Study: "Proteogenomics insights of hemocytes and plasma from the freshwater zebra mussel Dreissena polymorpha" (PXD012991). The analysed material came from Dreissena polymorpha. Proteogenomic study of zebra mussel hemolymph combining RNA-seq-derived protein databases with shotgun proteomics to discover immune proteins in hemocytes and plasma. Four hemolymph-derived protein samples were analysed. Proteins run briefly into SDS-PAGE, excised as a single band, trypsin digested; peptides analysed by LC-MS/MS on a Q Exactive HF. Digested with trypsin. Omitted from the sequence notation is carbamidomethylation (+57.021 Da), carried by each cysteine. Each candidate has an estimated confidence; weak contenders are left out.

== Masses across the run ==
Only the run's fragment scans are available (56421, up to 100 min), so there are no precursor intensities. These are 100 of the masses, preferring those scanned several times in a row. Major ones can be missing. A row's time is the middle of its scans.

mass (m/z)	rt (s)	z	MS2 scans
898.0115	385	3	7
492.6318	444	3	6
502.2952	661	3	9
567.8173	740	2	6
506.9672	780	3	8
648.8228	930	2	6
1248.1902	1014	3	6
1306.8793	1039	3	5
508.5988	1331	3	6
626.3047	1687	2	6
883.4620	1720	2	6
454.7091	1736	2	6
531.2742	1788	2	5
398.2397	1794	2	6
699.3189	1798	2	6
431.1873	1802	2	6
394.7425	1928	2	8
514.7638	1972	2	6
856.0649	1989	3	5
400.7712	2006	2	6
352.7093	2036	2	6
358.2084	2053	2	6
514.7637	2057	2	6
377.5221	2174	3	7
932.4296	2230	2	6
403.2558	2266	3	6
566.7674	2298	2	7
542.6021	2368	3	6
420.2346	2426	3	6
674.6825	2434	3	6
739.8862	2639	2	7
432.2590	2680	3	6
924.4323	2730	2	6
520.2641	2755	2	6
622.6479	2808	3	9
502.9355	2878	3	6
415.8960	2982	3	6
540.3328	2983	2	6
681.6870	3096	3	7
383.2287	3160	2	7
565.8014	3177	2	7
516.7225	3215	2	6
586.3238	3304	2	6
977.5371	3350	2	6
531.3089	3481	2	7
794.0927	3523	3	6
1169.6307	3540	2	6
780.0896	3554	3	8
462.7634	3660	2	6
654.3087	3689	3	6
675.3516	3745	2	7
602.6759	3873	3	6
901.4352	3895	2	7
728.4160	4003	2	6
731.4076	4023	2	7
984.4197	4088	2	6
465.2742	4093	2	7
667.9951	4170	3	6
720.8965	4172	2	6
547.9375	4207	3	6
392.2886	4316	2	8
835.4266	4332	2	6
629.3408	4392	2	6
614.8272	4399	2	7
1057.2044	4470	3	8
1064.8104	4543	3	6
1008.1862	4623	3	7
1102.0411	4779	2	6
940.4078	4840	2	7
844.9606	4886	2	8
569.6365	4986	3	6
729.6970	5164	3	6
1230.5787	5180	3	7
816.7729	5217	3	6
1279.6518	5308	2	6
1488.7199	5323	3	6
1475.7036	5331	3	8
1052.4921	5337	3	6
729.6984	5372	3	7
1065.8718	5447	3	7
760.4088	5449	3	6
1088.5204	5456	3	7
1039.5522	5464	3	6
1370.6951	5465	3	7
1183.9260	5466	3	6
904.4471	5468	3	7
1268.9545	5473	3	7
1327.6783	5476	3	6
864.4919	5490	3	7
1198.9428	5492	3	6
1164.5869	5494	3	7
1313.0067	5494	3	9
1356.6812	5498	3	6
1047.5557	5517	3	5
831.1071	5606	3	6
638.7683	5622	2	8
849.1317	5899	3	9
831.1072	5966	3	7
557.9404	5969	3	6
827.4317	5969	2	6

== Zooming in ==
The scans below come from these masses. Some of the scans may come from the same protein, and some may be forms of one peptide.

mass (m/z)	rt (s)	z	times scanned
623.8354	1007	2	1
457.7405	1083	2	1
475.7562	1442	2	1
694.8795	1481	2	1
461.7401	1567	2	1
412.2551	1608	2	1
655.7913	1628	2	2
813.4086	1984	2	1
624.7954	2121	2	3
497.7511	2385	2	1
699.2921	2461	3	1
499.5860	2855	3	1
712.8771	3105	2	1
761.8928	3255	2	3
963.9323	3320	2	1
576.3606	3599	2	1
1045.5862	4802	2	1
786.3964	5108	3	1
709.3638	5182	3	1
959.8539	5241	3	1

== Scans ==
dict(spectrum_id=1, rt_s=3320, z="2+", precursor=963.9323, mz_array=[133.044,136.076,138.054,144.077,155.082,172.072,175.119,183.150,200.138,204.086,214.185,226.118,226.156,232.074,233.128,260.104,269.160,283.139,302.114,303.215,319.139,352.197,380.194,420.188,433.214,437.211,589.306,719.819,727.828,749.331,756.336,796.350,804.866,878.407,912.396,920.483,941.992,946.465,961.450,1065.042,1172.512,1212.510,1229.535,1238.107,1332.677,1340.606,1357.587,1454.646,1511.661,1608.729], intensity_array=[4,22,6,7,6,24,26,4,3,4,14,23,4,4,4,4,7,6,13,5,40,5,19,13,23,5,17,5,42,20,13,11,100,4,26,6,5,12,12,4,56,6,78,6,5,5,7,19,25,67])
Peaks accounted for: {"imm(C(cam))": 133.044, "imm(Y)": 136.076, "a2": 144.077, "internal PG": 155.082, "b2": 172.072, "y1": 175.119, "internal PQ": 226.118, "internal GPQ": 283.139, "b3-NH3": 302.114, "b3": 319.139, "internal PGPQ": 380.194, "y4": 433.214, "internal PGPQG": 437.211, "y6": 589.306, "y13++": 727.828, "y7": 749.331, "y14++": 756.336, "y15-NH3++": 796.350, "y15++": 804.866, "y16++": 878.407, "y8": 912.396, "y10": 1172.512, "y11-NH3": 1212.510, "y11": 1229.535, "y12": 1357.587, "y13": 1454.646, "y14": 1511.661, "y15": 1608.729}
Top candidate: NGFPGPQGPYYCGVGSNR
Reliability: firm, 99%
Competing matches: none found
From: Glutamine synthetase (DPMN_150788, A0A9D4J6N6)

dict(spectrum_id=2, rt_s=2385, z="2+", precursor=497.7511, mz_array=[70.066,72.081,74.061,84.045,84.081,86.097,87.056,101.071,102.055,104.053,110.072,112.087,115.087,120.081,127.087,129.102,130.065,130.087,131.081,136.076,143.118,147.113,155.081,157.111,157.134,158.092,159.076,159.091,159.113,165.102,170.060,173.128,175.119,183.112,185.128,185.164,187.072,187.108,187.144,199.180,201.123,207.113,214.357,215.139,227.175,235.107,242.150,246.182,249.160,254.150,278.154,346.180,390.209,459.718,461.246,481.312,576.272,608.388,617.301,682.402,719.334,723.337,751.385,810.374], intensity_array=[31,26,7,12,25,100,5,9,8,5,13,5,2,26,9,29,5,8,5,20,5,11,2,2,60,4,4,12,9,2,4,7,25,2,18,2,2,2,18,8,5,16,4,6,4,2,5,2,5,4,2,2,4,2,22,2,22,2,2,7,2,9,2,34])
Peaks accounted for: {"imm(T)": 74.061, "imm(L/I)": 86.097, "imm(N)": 87.056, "imm(R-NH3)": 112.087, "imm(F)": 120.081, "a2": 157.134, "y1-NH3": 158.092, "internal DA-CO": 159.076, "internal LS-CO": 173.128, "y1": 175.119, "internal LS-H2O": 183.112, "b2": 185.128, "internal DA": 187.072, "internal LS": 201.123, "internal SF-CO": 207.113, "internal SF": 235.107, "b3-H2O": 254.150, "y3": 390.209, "y4": 461.246, "y5": 576.272, "y6": 723.337, "y7": 810.374}
Top candidate: ALSFDATNR
Reliability: firm, 99%
Competing matches: none found
From: peptidylprolyl isomerase (DPMN_102953, A0A9D4H904)

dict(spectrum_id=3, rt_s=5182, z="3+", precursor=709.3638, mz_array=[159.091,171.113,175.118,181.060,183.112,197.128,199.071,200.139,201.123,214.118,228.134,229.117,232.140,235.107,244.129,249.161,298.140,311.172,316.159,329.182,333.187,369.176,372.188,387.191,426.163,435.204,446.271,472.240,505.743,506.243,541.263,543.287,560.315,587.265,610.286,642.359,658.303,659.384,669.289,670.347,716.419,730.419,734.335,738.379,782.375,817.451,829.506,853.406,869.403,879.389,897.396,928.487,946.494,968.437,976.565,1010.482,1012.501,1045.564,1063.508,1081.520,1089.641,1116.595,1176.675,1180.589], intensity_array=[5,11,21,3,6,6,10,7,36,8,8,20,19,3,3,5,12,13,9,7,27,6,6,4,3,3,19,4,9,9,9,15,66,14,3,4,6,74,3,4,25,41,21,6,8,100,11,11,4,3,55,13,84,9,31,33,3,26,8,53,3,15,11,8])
Peaks accounted for: {"internal AV": 171.113, "y1": 175.118, "internal NI-CO": 200.139, "a2": 201.123, "internal VN": 214.118, "internal NI": 228.134, "b2": 229.117, "y2": 232.140, "internal DK": 244.129, "internal NIT-H2O": 311.172, "y3-NH3": 316.159, "internal NIT": 329.182, "y3": 333.187, "internal SAVN": 372.188, "internal DFY": 426.163, "y4": 446.271, "b4": 472.240, "b8++": 505.743, "b8++ M+1": 506.243, "b9++": 541.263, "y5-NH3": 543.287, "y5": 560.315, "b5": 587.265, "y6-NH3": 642.359, "y6": 659.384, "y7": 730.419, "b6": 734.335, "y8": 817.451, "a7": 869.403, "b7-H2O": 879.389, "b7": 897.396, "y9-H2O": 928.487, "y9": 946.494, "b8": 1010.482, "y10": 1045.564, "b9-H2O": 1063.508, "b9": 1081.520, "y11": 1116.595, "b10": 1180.589}
Top candidate: DLDKDFYLAVESAVNITGR
Reliability: firm, 99%
Competing matches: none found
From: Elongation factor Tu (DPMN_118685, A0A9D4GGW5)

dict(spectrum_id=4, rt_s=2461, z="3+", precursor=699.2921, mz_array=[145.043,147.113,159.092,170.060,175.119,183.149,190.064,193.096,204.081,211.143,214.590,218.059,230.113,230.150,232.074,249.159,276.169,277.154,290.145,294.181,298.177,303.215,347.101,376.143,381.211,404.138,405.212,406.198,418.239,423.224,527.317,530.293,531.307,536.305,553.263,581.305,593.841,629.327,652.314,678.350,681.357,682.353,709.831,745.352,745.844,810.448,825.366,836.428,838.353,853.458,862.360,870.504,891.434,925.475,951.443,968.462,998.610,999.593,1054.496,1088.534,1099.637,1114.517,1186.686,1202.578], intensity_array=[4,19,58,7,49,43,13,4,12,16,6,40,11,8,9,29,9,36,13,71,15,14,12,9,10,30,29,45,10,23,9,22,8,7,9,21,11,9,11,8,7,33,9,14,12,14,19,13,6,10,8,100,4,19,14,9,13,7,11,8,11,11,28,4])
Peaks accounted for: -
Top candidate: unassigned

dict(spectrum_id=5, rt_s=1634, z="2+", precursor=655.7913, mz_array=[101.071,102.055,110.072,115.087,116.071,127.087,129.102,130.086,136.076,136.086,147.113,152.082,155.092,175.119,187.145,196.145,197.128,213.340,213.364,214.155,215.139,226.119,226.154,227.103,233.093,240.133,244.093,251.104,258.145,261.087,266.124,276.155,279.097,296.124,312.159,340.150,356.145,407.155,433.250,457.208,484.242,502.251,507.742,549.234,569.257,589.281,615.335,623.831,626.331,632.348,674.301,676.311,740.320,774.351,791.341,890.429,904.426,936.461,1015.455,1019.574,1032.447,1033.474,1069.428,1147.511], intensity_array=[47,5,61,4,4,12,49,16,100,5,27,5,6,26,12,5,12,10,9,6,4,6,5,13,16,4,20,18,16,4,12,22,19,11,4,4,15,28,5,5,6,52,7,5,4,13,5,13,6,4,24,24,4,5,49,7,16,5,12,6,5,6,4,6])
Peaks accounted for: {"imm(Q)": 101.071, "imm(E)": 102.055, "y1-H2O": 129.102, "y1-NH3": 130.086, "imm(Y)": 136.076, "y1": 147.113, "internal PE": 227.103, "internal DQ": 244.093, "a2": 251.104, "y2-H2O": 258.145, "b2-H2O": 261.087, "y2": 276.155, "b2": 279.097, "internal PEE": 356.145, "b3": 407.155, "y4-H2O": 484.242, "y4": 502.251, "y9-H2O++": 507.742, "y5": 589.281, "y6": 676.311, "y7": 791.341, "y8": 904.426, "y9-NH3": 1015.455, "y10": 1147.511}
Top candidate: YDQIDSSPEEK
Reliability: firm, 99%
Competing matches: none found
From: Elongation factor Tu (DPMN_118685, A0A9D4GGW5)

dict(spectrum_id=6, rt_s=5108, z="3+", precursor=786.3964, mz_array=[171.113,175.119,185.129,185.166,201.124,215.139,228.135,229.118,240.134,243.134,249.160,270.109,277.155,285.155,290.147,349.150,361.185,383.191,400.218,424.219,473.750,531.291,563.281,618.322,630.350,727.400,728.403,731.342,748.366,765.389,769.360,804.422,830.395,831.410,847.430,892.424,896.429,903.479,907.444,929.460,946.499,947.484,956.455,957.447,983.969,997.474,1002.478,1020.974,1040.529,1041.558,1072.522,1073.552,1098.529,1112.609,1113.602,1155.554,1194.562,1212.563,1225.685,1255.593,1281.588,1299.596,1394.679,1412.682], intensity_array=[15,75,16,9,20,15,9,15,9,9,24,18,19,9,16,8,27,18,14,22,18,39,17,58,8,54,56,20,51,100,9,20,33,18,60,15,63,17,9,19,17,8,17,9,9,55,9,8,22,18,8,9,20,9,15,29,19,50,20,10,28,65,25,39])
Peaks accounted for: -
Top candidate: no reliable match

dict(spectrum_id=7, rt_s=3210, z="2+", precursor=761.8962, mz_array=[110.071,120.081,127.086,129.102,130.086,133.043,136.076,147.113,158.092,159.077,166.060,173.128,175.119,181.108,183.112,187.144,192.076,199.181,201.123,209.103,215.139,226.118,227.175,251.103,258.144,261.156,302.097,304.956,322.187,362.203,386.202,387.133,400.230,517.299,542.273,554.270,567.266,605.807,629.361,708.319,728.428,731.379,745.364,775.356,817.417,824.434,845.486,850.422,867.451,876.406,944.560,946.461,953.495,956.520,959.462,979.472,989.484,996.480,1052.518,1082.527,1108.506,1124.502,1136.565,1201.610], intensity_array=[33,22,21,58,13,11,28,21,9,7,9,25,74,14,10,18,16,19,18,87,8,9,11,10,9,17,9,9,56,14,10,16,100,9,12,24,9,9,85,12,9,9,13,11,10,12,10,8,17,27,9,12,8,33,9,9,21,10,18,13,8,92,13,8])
Peaks accounted for: {"imm(H)": 110.071, "y1-H2O": 129.102, "y1-NH3": 130.086, "y1": 147.113, "a2": 181.108, "b2": 209.103, "y3": 261.156, "b3": 322.187, "y4": 362.203, "b5": 567.266, "y7": 629.361, "y8": 728.428, "y10": 956.520, "y12": 1201.610}
Top candidate: AHLMNPMVPGLTGGK
Reliability: firm, 99%
Competing matches: none found
From: Tyrosine--tRNA ligase (DPMN_053315, A0A9D4CL67)

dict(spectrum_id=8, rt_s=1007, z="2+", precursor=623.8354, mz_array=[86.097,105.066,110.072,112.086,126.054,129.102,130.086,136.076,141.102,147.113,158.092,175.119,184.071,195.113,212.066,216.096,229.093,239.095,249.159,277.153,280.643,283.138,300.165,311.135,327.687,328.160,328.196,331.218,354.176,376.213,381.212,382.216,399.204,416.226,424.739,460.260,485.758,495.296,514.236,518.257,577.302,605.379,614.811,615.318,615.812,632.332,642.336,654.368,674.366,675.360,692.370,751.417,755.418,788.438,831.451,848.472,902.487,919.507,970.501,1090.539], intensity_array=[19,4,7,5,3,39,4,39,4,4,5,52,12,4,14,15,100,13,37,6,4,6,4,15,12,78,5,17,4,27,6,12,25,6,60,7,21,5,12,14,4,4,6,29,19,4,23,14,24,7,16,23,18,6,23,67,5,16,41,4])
Peaks accounted for: {"imm(R-NH3)": 112.086, "y1-NH3": 158.092, "y1": 175.119, "internal PP": 195.113, "b2-NH3": 212.066, "b2": 229.093, "a3": 300.165, "b3-NH3": 311.135, "y5++": 327.687, "b3": 328.160, "y2": 331.218, "y6++": 376.213, "b4": 399.204, "y7-NH3++": 416.226, "y7++": 424.739, "y3": 460.260, "internal PPPPE": 518.257, "p-NH3++": 615.318, "y5": 654.368, "y6": 751.417, "y7-NH3": 831.451, "y7": 848.472, "y8-NH3": 902.487, "y8": 919.507}
Top candidate: NNVAPPPPERR
Reliability: firm, 99%
Competing matches: none found
From: Uncharacterized protein (DPMN_058839, A0A9D4HGL0)

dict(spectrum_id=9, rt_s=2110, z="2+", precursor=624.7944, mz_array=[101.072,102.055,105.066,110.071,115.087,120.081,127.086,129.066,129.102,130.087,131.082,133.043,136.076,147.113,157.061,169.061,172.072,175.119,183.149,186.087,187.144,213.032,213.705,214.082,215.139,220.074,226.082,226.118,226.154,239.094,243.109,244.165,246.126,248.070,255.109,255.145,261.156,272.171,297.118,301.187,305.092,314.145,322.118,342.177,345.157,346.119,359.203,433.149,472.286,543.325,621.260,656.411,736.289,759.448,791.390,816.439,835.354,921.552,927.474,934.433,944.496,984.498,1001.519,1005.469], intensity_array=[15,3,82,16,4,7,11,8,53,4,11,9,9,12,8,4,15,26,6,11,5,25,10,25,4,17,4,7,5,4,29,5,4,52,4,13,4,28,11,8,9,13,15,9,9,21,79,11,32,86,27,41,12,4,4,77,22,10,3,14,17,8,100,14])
Peaks accounted for: {"imm(Q)": 101.072, "imm(C(cam))": 133.043, "y1": 175.119, "internal GQ": 186.087, "a2": 220.074, "b2": 248.070, "y2-NH3": 255.145, "y2": 272.171, "b3": 305.092, "y3-NH3": 342.177, "internal CIA": 345.157, "internal CGQ": 346.119, "y3": 359.203, "b4": 433.149, "y4": 472.286, "y5": 543.325, "y6": 656.411, "y7": 816.439, "y8-NH3": 927.474, "y8": 944.496, "y9-NH3": 984.498, "y9": 1001.519}
Top candidate: SCGQCIAISPR
Reliability: firm, 99%
Competing matches: none found
From: PSI domain-containing protein (DPMN_036767, A0A9D4MA14)

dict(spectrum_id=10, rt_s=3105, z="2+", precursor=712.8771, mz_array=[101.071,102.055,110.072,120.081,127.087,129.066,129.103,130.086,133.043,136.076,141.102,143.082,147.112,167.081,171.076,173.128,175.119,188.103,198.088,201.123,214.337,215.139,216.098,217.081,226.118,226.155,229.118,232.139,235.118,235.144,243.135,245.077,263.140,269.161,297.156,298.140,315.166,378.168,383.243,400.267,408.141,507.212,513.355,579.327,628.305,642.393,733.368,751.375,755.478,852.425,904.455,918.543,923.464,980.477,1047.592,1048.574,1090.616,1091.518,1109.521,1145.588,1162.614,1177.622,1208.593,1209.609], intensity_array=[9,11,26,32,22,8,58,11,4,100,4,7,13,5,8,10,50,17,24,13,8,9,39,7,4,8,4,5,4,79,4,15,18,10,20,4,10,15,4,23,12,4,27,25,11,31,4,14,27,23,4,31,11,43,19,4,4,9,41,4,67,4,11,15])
Peaks accounted for: {"imm(E)": 102.055, "imm(Y)": 136.076, "y1": 175.119, "internal LE-CO": 215.139, "internal DE-CO": 217.081, "internal PK": 226.155, "a2": 235.144, "internal LE": 243.135, "internal DE": 245.077, "b2": 263.140, "b3": 378.168, "y3-NH3": 383.243, "y3": 400.267, "internal DEY": 408.141, "b4": 507.212, "y4": 513.355, "y5": 642.393, "y6": 755.478, "y7": 918.543, "y8": 1047.592, "y9-NH3": 1145.588, "y9": 1162.614}
Top candidate: YVDEYLELPKR
Reliability: firm, 99%
Competing matches: none found
From: Elongation factor Tu (DPMN_118685, A0A9D4GGW5)

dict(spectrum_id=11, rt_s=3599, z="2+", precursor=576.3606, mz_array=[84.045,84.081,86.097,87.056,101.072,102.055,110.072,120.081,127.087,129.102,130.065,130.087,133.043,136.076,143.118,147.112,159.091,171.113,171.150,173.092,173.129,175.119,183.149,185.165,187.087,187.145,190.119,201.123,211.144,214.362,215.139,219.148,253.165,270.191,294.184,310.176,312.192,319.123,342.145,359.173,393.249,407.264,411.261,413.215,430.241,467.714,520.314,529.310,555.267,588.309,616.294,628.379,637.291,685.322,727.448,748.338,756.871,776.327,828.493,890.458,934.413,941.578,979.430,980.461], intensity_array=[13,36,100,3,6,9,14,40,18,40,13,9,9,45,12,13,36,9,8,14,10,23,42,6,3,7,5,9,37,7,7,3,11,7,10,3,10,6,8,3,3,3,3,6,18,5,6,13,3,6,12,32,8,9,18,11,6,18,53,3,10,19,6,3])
Peaks accounted for: {"imm(L/I)": 86.097, "y1": 175.119, "a2": 183.149, "b2": 211.144, "internal PIT-H2O": 294.184, "internal PIT": 312.192, "b4-H2O": 407.264, "internal PITV": 411.261, "y4-NH3": 413.215, "y4": 430.241, "y5": 529.310, "y6": 628.379, "y7": 727.448, "y8": 828.493, "y9": 941.578}
Top candidate: IPITVVVPASR
Reliability: firm, 99%
Competing matches: none found
From: Tripeptidyl-peptidase 2 (DPMN_141455, A0A9D4G9I2)

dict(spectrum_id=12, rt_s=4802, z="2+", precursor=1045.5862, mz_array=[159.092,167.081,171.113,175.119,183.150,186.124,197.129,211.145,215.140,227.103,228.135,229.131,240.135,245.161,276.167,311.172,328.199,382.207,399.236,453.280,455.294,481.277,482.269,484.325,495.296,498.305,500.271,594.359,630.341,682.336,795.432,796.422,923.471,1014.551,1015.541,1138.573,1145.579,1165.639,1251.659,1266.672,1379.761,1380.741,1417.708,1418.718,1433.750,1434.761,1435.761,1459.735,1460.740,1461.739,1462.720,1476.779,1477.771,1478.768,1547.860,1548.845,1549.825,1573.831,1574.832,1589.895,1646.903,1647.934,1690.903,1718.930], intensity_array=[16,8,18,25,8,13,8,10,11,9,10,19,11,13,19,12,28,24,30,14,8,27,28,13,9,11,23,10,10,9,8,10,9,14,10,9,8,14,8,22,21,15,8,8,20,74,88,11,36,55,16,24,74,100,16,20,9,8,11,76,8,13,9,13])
Peaks accounted for: {"y1": 175.119, "a2": 215.140, "b4-H2O": 482.269, "y4": 484.325, "b4": 500.271, "y9": 1165.639, "y10": 1266.672, "y11": 1379.761, "y13": 1589.895, "y14": 1718.930}
Top candidate: ELKEPILTFELYEPIVR with an M+1 precursor
Reliability: firm, 99%
Competing matches: none found
From: Rho GTPase-activating protein 1 (DPMN_040948, A0A9D4CYK0)

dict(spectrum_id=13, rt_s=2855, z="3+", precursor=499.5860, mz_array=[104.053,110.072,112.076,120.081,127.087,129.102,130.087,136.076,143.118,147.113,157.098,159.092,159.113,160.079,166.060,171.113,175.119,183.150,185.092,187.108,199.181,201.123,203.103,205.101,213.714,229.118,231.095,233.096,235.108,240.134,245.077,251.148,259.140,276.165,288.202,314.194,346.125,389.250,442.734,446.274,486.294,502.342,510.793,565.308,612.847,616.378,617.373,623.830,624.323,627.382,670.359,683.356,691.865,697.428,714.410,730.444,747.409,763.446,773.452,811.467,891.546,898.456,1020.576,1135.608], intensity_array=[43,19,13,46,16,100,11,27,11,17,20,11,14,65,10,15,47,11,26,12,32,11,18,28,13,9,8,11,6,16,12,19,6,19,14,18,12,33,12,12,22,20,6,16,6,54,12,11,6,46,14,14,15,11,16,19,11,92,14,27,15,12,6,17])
Peaks accounted for: {"imm(M)": 104.053, "imm(F)": 120.081, "y1": 175.119, "a2": 205.101, "b2": 233.096, "y2-NH3": 259.140, "y2": 276.165, "internal TED": 346.125, "y3": 389.250, "y7++": 446.274, "y4": 502.342, "y8++": 510.793, "y5": 616.378, "y10-H2O++": 623.830, "y10-NH3++": 624.323, "y11++": 683.356, "y6": 763.446, "y7": 891.546, "y8": 1020.576, "y9": 1135.608}
Top candidate: MTEDEKFNLITR
Reliability: firm, 99%
Competing matches: none found
From: Tyrosine--tRNA ligase (DPMN_053315, A0A9D4CL67)

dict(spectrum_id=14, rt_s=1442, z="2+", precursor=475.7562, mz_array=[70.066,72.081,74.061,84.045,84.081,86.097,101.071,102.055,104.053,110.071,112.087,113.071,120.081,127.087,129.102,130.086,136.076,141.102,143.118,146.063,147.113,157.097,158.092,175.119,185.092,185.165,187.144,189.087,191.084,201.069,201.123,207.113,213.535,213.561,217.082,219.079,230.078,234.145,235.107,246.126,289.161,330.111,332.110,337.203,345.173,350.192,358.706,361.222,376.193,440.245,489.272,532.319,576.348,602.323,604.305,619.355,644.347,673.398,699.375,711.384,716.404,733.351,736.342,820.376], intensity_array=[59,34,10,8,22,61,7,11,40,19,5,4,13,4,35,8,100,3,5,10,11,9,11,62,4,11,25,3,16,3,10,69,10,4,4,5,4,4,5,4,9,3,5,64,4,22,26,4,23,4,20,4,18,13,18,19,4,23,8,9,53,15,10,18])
Peaks accounted for: {"imm(P)": 70.066, "imm(V)": 72.081, "imm(R-NH3)": 112.087, "imm(Y)": 136.076, "internal PS-CO": 157.097, "y1-NH3": 158.092, "y1": 175.119, "internal PS": 185.092, "a2": 207.113, "b2": 235.107, "y6-NH3++": 350.192, "y6++": 358.706, "y3": 361.222, "y4": 532.319, "y5-NH3": 602.323, "y5": 619.355, "y6-NH3": 699.375, "y6": 716.404}
Top candidate: AYPSK[Carbamyl]SVR
Reliability: good, 90%
Competing matches: none found
From: Uncharacterized protein (DPMN_058839, A0A9D4HGL0)

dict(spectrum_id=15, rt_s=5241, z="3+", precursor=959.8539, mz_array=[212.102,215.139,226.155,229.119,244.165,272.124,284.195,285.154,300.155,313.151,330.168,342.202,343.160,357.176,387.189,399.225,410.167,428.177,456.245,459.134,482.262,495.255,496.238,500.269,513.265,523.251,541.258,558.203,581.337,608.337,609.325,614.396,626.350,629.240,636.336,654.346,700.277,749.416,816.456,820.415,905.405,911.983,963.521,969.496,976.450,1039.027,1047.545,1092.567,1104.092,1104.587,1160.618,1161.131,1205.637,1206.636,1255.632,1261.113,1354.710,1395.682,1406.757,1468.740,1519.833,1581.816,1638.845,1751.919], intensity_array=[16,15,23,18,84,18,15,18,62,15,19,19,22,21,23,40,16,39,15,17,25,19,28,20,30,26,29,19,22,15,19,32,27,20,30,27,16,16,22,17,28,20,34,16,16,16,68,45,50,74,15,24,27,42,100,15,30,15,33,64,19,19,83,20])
Peaks accounted for: -
Top candidate: none found

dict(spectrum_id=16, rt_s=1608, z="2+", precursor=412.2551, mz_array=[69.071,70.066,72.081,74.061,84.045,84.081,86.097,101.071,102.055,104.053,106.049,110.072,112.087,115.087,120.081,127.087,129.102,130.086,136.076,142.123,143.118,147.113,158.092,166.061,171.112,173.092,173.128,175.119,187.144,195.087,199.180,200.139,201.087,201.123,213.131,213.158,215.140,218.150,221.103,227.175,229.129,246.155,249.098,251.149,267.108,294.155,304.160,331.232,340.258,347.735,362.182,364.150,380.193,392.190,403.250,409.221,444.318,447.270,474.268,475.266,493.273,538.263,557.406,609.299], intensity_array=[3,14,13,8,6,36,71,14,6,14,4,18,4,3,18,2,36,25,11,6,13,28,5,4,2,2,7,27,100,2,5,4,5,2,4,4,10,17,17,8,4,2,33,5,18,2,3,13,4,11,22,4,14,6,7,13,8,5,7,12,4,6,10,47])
Peaks accounted for: {"imm(E-H2O)": 84.045, "imm(K-NH3)": 84.081, "imm(L/I)": 86.097, "a1": 102.055, "imm(H)": 110.072, "y1-H2O": 129.102, "y1-NH3": 130.086, "y1": 147.113, "y2-H2O": 200.139, "y2-NH3": 201.123, "y2": 218.150, "b2-H2O": 249.098, "b2": 267.108, "y3": 331.232, "internal LIL": 340.258, "y6++": 347.735, "b3-H2O": 362.182, "b3": 380.193, "p-H2O++": 403.250, "y4": 444.318, "b4-H2O": 475.266, "b4": 493.273, "y5": 557.406}
Top candidate: EHLILAK
Reliability: firm, 99%
Competing matches: none found
From: Elongation factor Tu (DPMN_118685, A0A9D4GGW5)

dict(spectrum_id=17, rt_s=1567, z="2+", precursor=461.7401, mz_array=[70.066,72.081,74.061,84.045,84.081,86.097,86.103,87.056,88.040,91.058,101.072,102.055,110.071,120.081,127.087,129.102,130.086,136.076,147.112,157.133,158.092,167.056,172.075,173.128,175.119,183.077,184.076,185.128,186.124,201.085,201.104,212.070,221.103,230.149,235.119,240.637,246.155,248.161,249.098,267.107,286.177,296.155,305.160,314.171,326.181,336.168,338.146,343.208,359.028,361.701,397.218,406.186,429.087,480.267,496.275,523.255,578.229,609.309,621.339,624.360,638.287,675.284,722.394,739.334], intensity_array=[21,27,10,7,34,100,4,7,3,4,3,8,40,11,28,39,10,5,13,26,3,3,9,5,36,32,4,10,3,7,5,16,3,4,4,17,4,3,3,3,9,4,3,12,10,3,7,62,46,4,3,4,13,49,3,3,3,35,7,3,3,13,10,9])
Peaks accounted for: {"imm(P)": 70.066, "imm(E-H2O)": 84.045, "imm(L/I)": 86.097, "a1": 102.055, "imm(H)": 110.071, "internal AL-CO": 157.133, "y1-NH3": 158.092, "y1": 175.119, "b2-H2O": 183.077, "internal AL": 185.128, "b2": 201.085, "internal HP": 235.119, "y4++": 240.637, "y2": 246.155, "internal EH-H2O": 249.098, "internal EH": 267.107, "a3": 286.177, "y5++": 305.160, "b3": 314.171, "y3-NH3": 326.181, "y3": 343.208, "y6++": 361.701, "y7++": 397.218, "y4": 480.267, "y5": 609.309, "y6": 722.394}
Top candidate: [Acetyl]-SALEHPAR
Reliability: firm, 99%
Competing matches: none found
From: Glutamine synthetase (DPMN_150788, A0A9D4J6N6)

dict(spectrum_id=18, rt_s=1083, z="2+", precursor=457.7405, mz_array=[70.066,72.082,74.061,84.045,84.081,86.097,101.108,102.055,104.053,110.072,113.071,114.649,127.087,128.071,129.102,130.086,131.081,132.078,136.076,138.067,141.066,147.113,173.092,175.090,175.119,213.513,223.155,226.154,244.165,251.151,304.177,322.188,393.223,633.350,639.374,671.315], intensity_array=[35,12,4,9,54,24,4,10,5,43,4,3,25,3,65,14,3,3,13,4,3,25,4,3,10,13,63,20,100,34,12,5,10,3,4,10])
Peaks accounted for: {"imm(P)": 70.066, "imm(K-NH3)": 84.081, "imm(L/I)": 86.097, "imm(K)": 101.108, "imm(H)": 110.072, "y1-H2O": 129.102, "y1-NH3": 130.086, "imm(Y)": 136.076, "y1": 147.113, "a2": 223.155, "y2-H2O": 226.154, "y2": 244.165, "b2": 251.151, "b3-H2O": 304.177, "b3": 322.188, "b4": 393.223, "b6": 671.315}
Top candidate: HIAAYDPK
Reliability: firm, 98%
Competing matches: none found
From: Glutamine synthetase (DPMN_150788, A0A9D4J6N6)

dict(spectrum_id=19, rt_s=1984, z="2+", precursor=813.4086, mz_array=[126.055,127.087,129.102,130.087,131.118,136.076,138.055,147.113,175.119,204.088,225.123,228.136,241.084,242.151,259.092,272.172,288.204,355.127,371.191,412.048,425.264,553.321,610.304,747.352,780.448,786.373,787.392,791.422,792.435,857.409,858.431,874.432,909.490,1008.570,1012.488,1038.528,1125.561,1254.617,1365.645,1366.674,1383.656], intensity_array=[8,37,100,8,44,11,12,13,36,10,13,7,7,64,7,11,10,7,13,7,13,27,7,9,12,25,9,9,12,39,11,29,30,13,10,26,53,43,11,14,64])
Peaks accounted for: {"y1": 175.119, "b2-NH3": 225.123, "internal NI": 228.136, "internal EE-H2O": 241.084, "b2": 242.151, "internal EE": 259.092, "y2": 288.204, "b3": 371.191, "y3": 425.264, "y4": 553.321, "y12-H2O++": 747.352, "y6": 780.448, "y7": 909.490, "y8": 1038.528, "y9": 1125.561, "y10": 1254.617, "y11-H2O": 1365.645, "y11": 1383.656}
Top candidate: LQEESEENIQHLR with an M+1 precursor
Reliability: good, 90%
Competing matches: none found
From: CAP-Gly domain-containing protein (DPMN_007146, A0A9D4MVN1)

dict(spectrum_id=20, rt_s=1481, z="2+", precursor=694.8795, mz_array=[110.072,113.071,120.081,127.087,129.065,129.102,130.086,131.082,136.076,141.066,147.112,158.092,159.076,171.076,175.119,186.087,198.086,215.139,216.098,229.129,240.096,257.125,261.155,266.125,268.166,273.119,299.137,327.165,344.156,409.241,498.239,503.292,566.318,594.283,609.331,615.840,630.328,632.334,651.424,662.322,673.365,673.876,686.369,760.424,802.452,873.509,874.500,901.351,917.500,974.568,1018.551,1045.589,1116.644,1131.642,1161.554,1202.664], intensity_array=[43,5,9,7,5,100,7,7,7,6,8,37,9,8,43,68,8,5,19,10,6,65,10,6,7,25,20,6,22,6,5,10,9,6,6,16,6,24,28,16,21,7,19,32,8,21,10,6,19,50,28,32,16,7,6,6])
Peaks accounted for: {"a2": 131.082, "b2-H2O": 141.066, "y1-NH3": 158.092, "b2": 159.076, "y1": 175.119, "internal ANA": 257.125, "b3": 273.119, "b4": 344.156, "b6-H2O": 498.239, "y4": 503.292, "y11++": 615.840, "y5": 632.334, "p-NH3++": 686.369, "y6": 760.424, "y7": 873.509, "y8": 974.568, "y9": 1045.589, "y10": 1116.644}
Top candidate: SANAATLKEVQTR
Reliability: firm, 99%
Competing matches: none found
From: Rho GTPase-activating protein 1 (DPMN_040948, A0A9D4CYK0)

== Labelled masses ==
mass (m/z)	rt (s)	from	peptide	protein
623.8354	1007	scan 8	NNVAPPPPERR	Uncharacterized protein (A0A9D4HGL0)
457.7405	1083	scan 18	HIAAYDPK	Glutamine synthetase (A0A9D4J6N6)
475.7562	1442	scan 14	AYPSK[Carbamyl]SVR	Uncharacterized protein (A0A9D4HGL0)
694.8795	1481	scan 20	SANAATLKEVQTR	Rho GTPase-activating protein 1 (A0A9D4CYK0)
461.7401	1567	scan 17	[Acetyl]-SALEHPAR	Glutamine synthetase (A0A9D4J6N6)
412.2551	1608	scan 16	EHLILAK	Elongation factor Tu (A0A9D4GGW5)
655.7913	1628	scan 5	YDQIDSSPEEK	Elongation factor Tu (A0A9D4GGW5)
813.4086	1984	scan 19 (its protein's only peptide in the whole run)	LQEESEENIQHLR with an M+1 precursor	CAP-Gly domain-containing protein (A0A9D4MVN1) (rests on one peptide)
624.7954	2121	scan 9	SCGQCIAISPR	PSI domain-containing protein (A0A9D4MA14)
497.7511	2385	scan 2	ALSFDATNR	peptidylprolyl isomerase (A0A9D4H904)
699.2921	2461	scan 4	unknown	-
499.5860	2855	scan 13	MTEDEKFNLITR	Tyrosine--tRNA ligase (A0A9D4CL67)
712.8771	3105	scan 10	YVDEYLELPKR	Elongation factor Tu (A0A9D4GGW5)
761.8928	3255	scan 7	AHLMNPMVPGLTGGK	Tyrosine--tRNA ligase (A0A9D4CL67)
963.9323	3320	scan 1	NGFPGPQGPYYCGVGSNR	Glutamine synthetase (A0A9D4J6N6)
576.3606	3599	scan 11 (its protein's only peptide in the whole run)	IPITVVVPASR	Tripeptidyl-peptidase 2 (A0A9D4G9I2) (rests on one peptide)
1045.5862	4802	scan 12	ELKEPILTFELYEPIVR with an M+1 precursor	Rho GTPase-activating protein 1 (A0A9D4CYK0)
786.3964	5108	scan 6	unknown	-
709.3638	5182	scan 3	DLDKDFYLAVESAVNITGR	Elongation factor Tu (A0A9D4GGW5)
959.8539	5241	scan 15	unknown	-

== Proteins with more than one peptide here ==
- Scans 1, 17 and 18: 3 peptides of Glutamine synthetase (DPMN_150788, A0A9D4J6N6). These scans cover residues 2-9, 154-171 and 286-293 of its 365 residues.
- Scans 3, 5, 10 and 16: 4 peptides of Elongation factor Tu (DPMN_118685, A0A9D4GGW5). These scans cover residues 92-102, 163-169 and 241-270 of its 465 residues.
- Scans 7 and 13: 2 peptides of Tyrosine--tRNA ligase (DPMN_053315, A0A9D4CL67). These scans cover residues 14-25 and 217-231 of its 537 residues.
- Scans 8 and 14: 2 peptides of Uncharacterized protein (DPMN_058839, A0A9D4HGL0). These scans cover residues 3-13 and 49-56 of its 70 residues.
- Scans 12 and 20: 2 peptides of Rho GTPase-activating protein 1 (DPMN_040948, A0A9D4CYK0). These scans cover residues 335-347 and 375-391 of its 487 residues.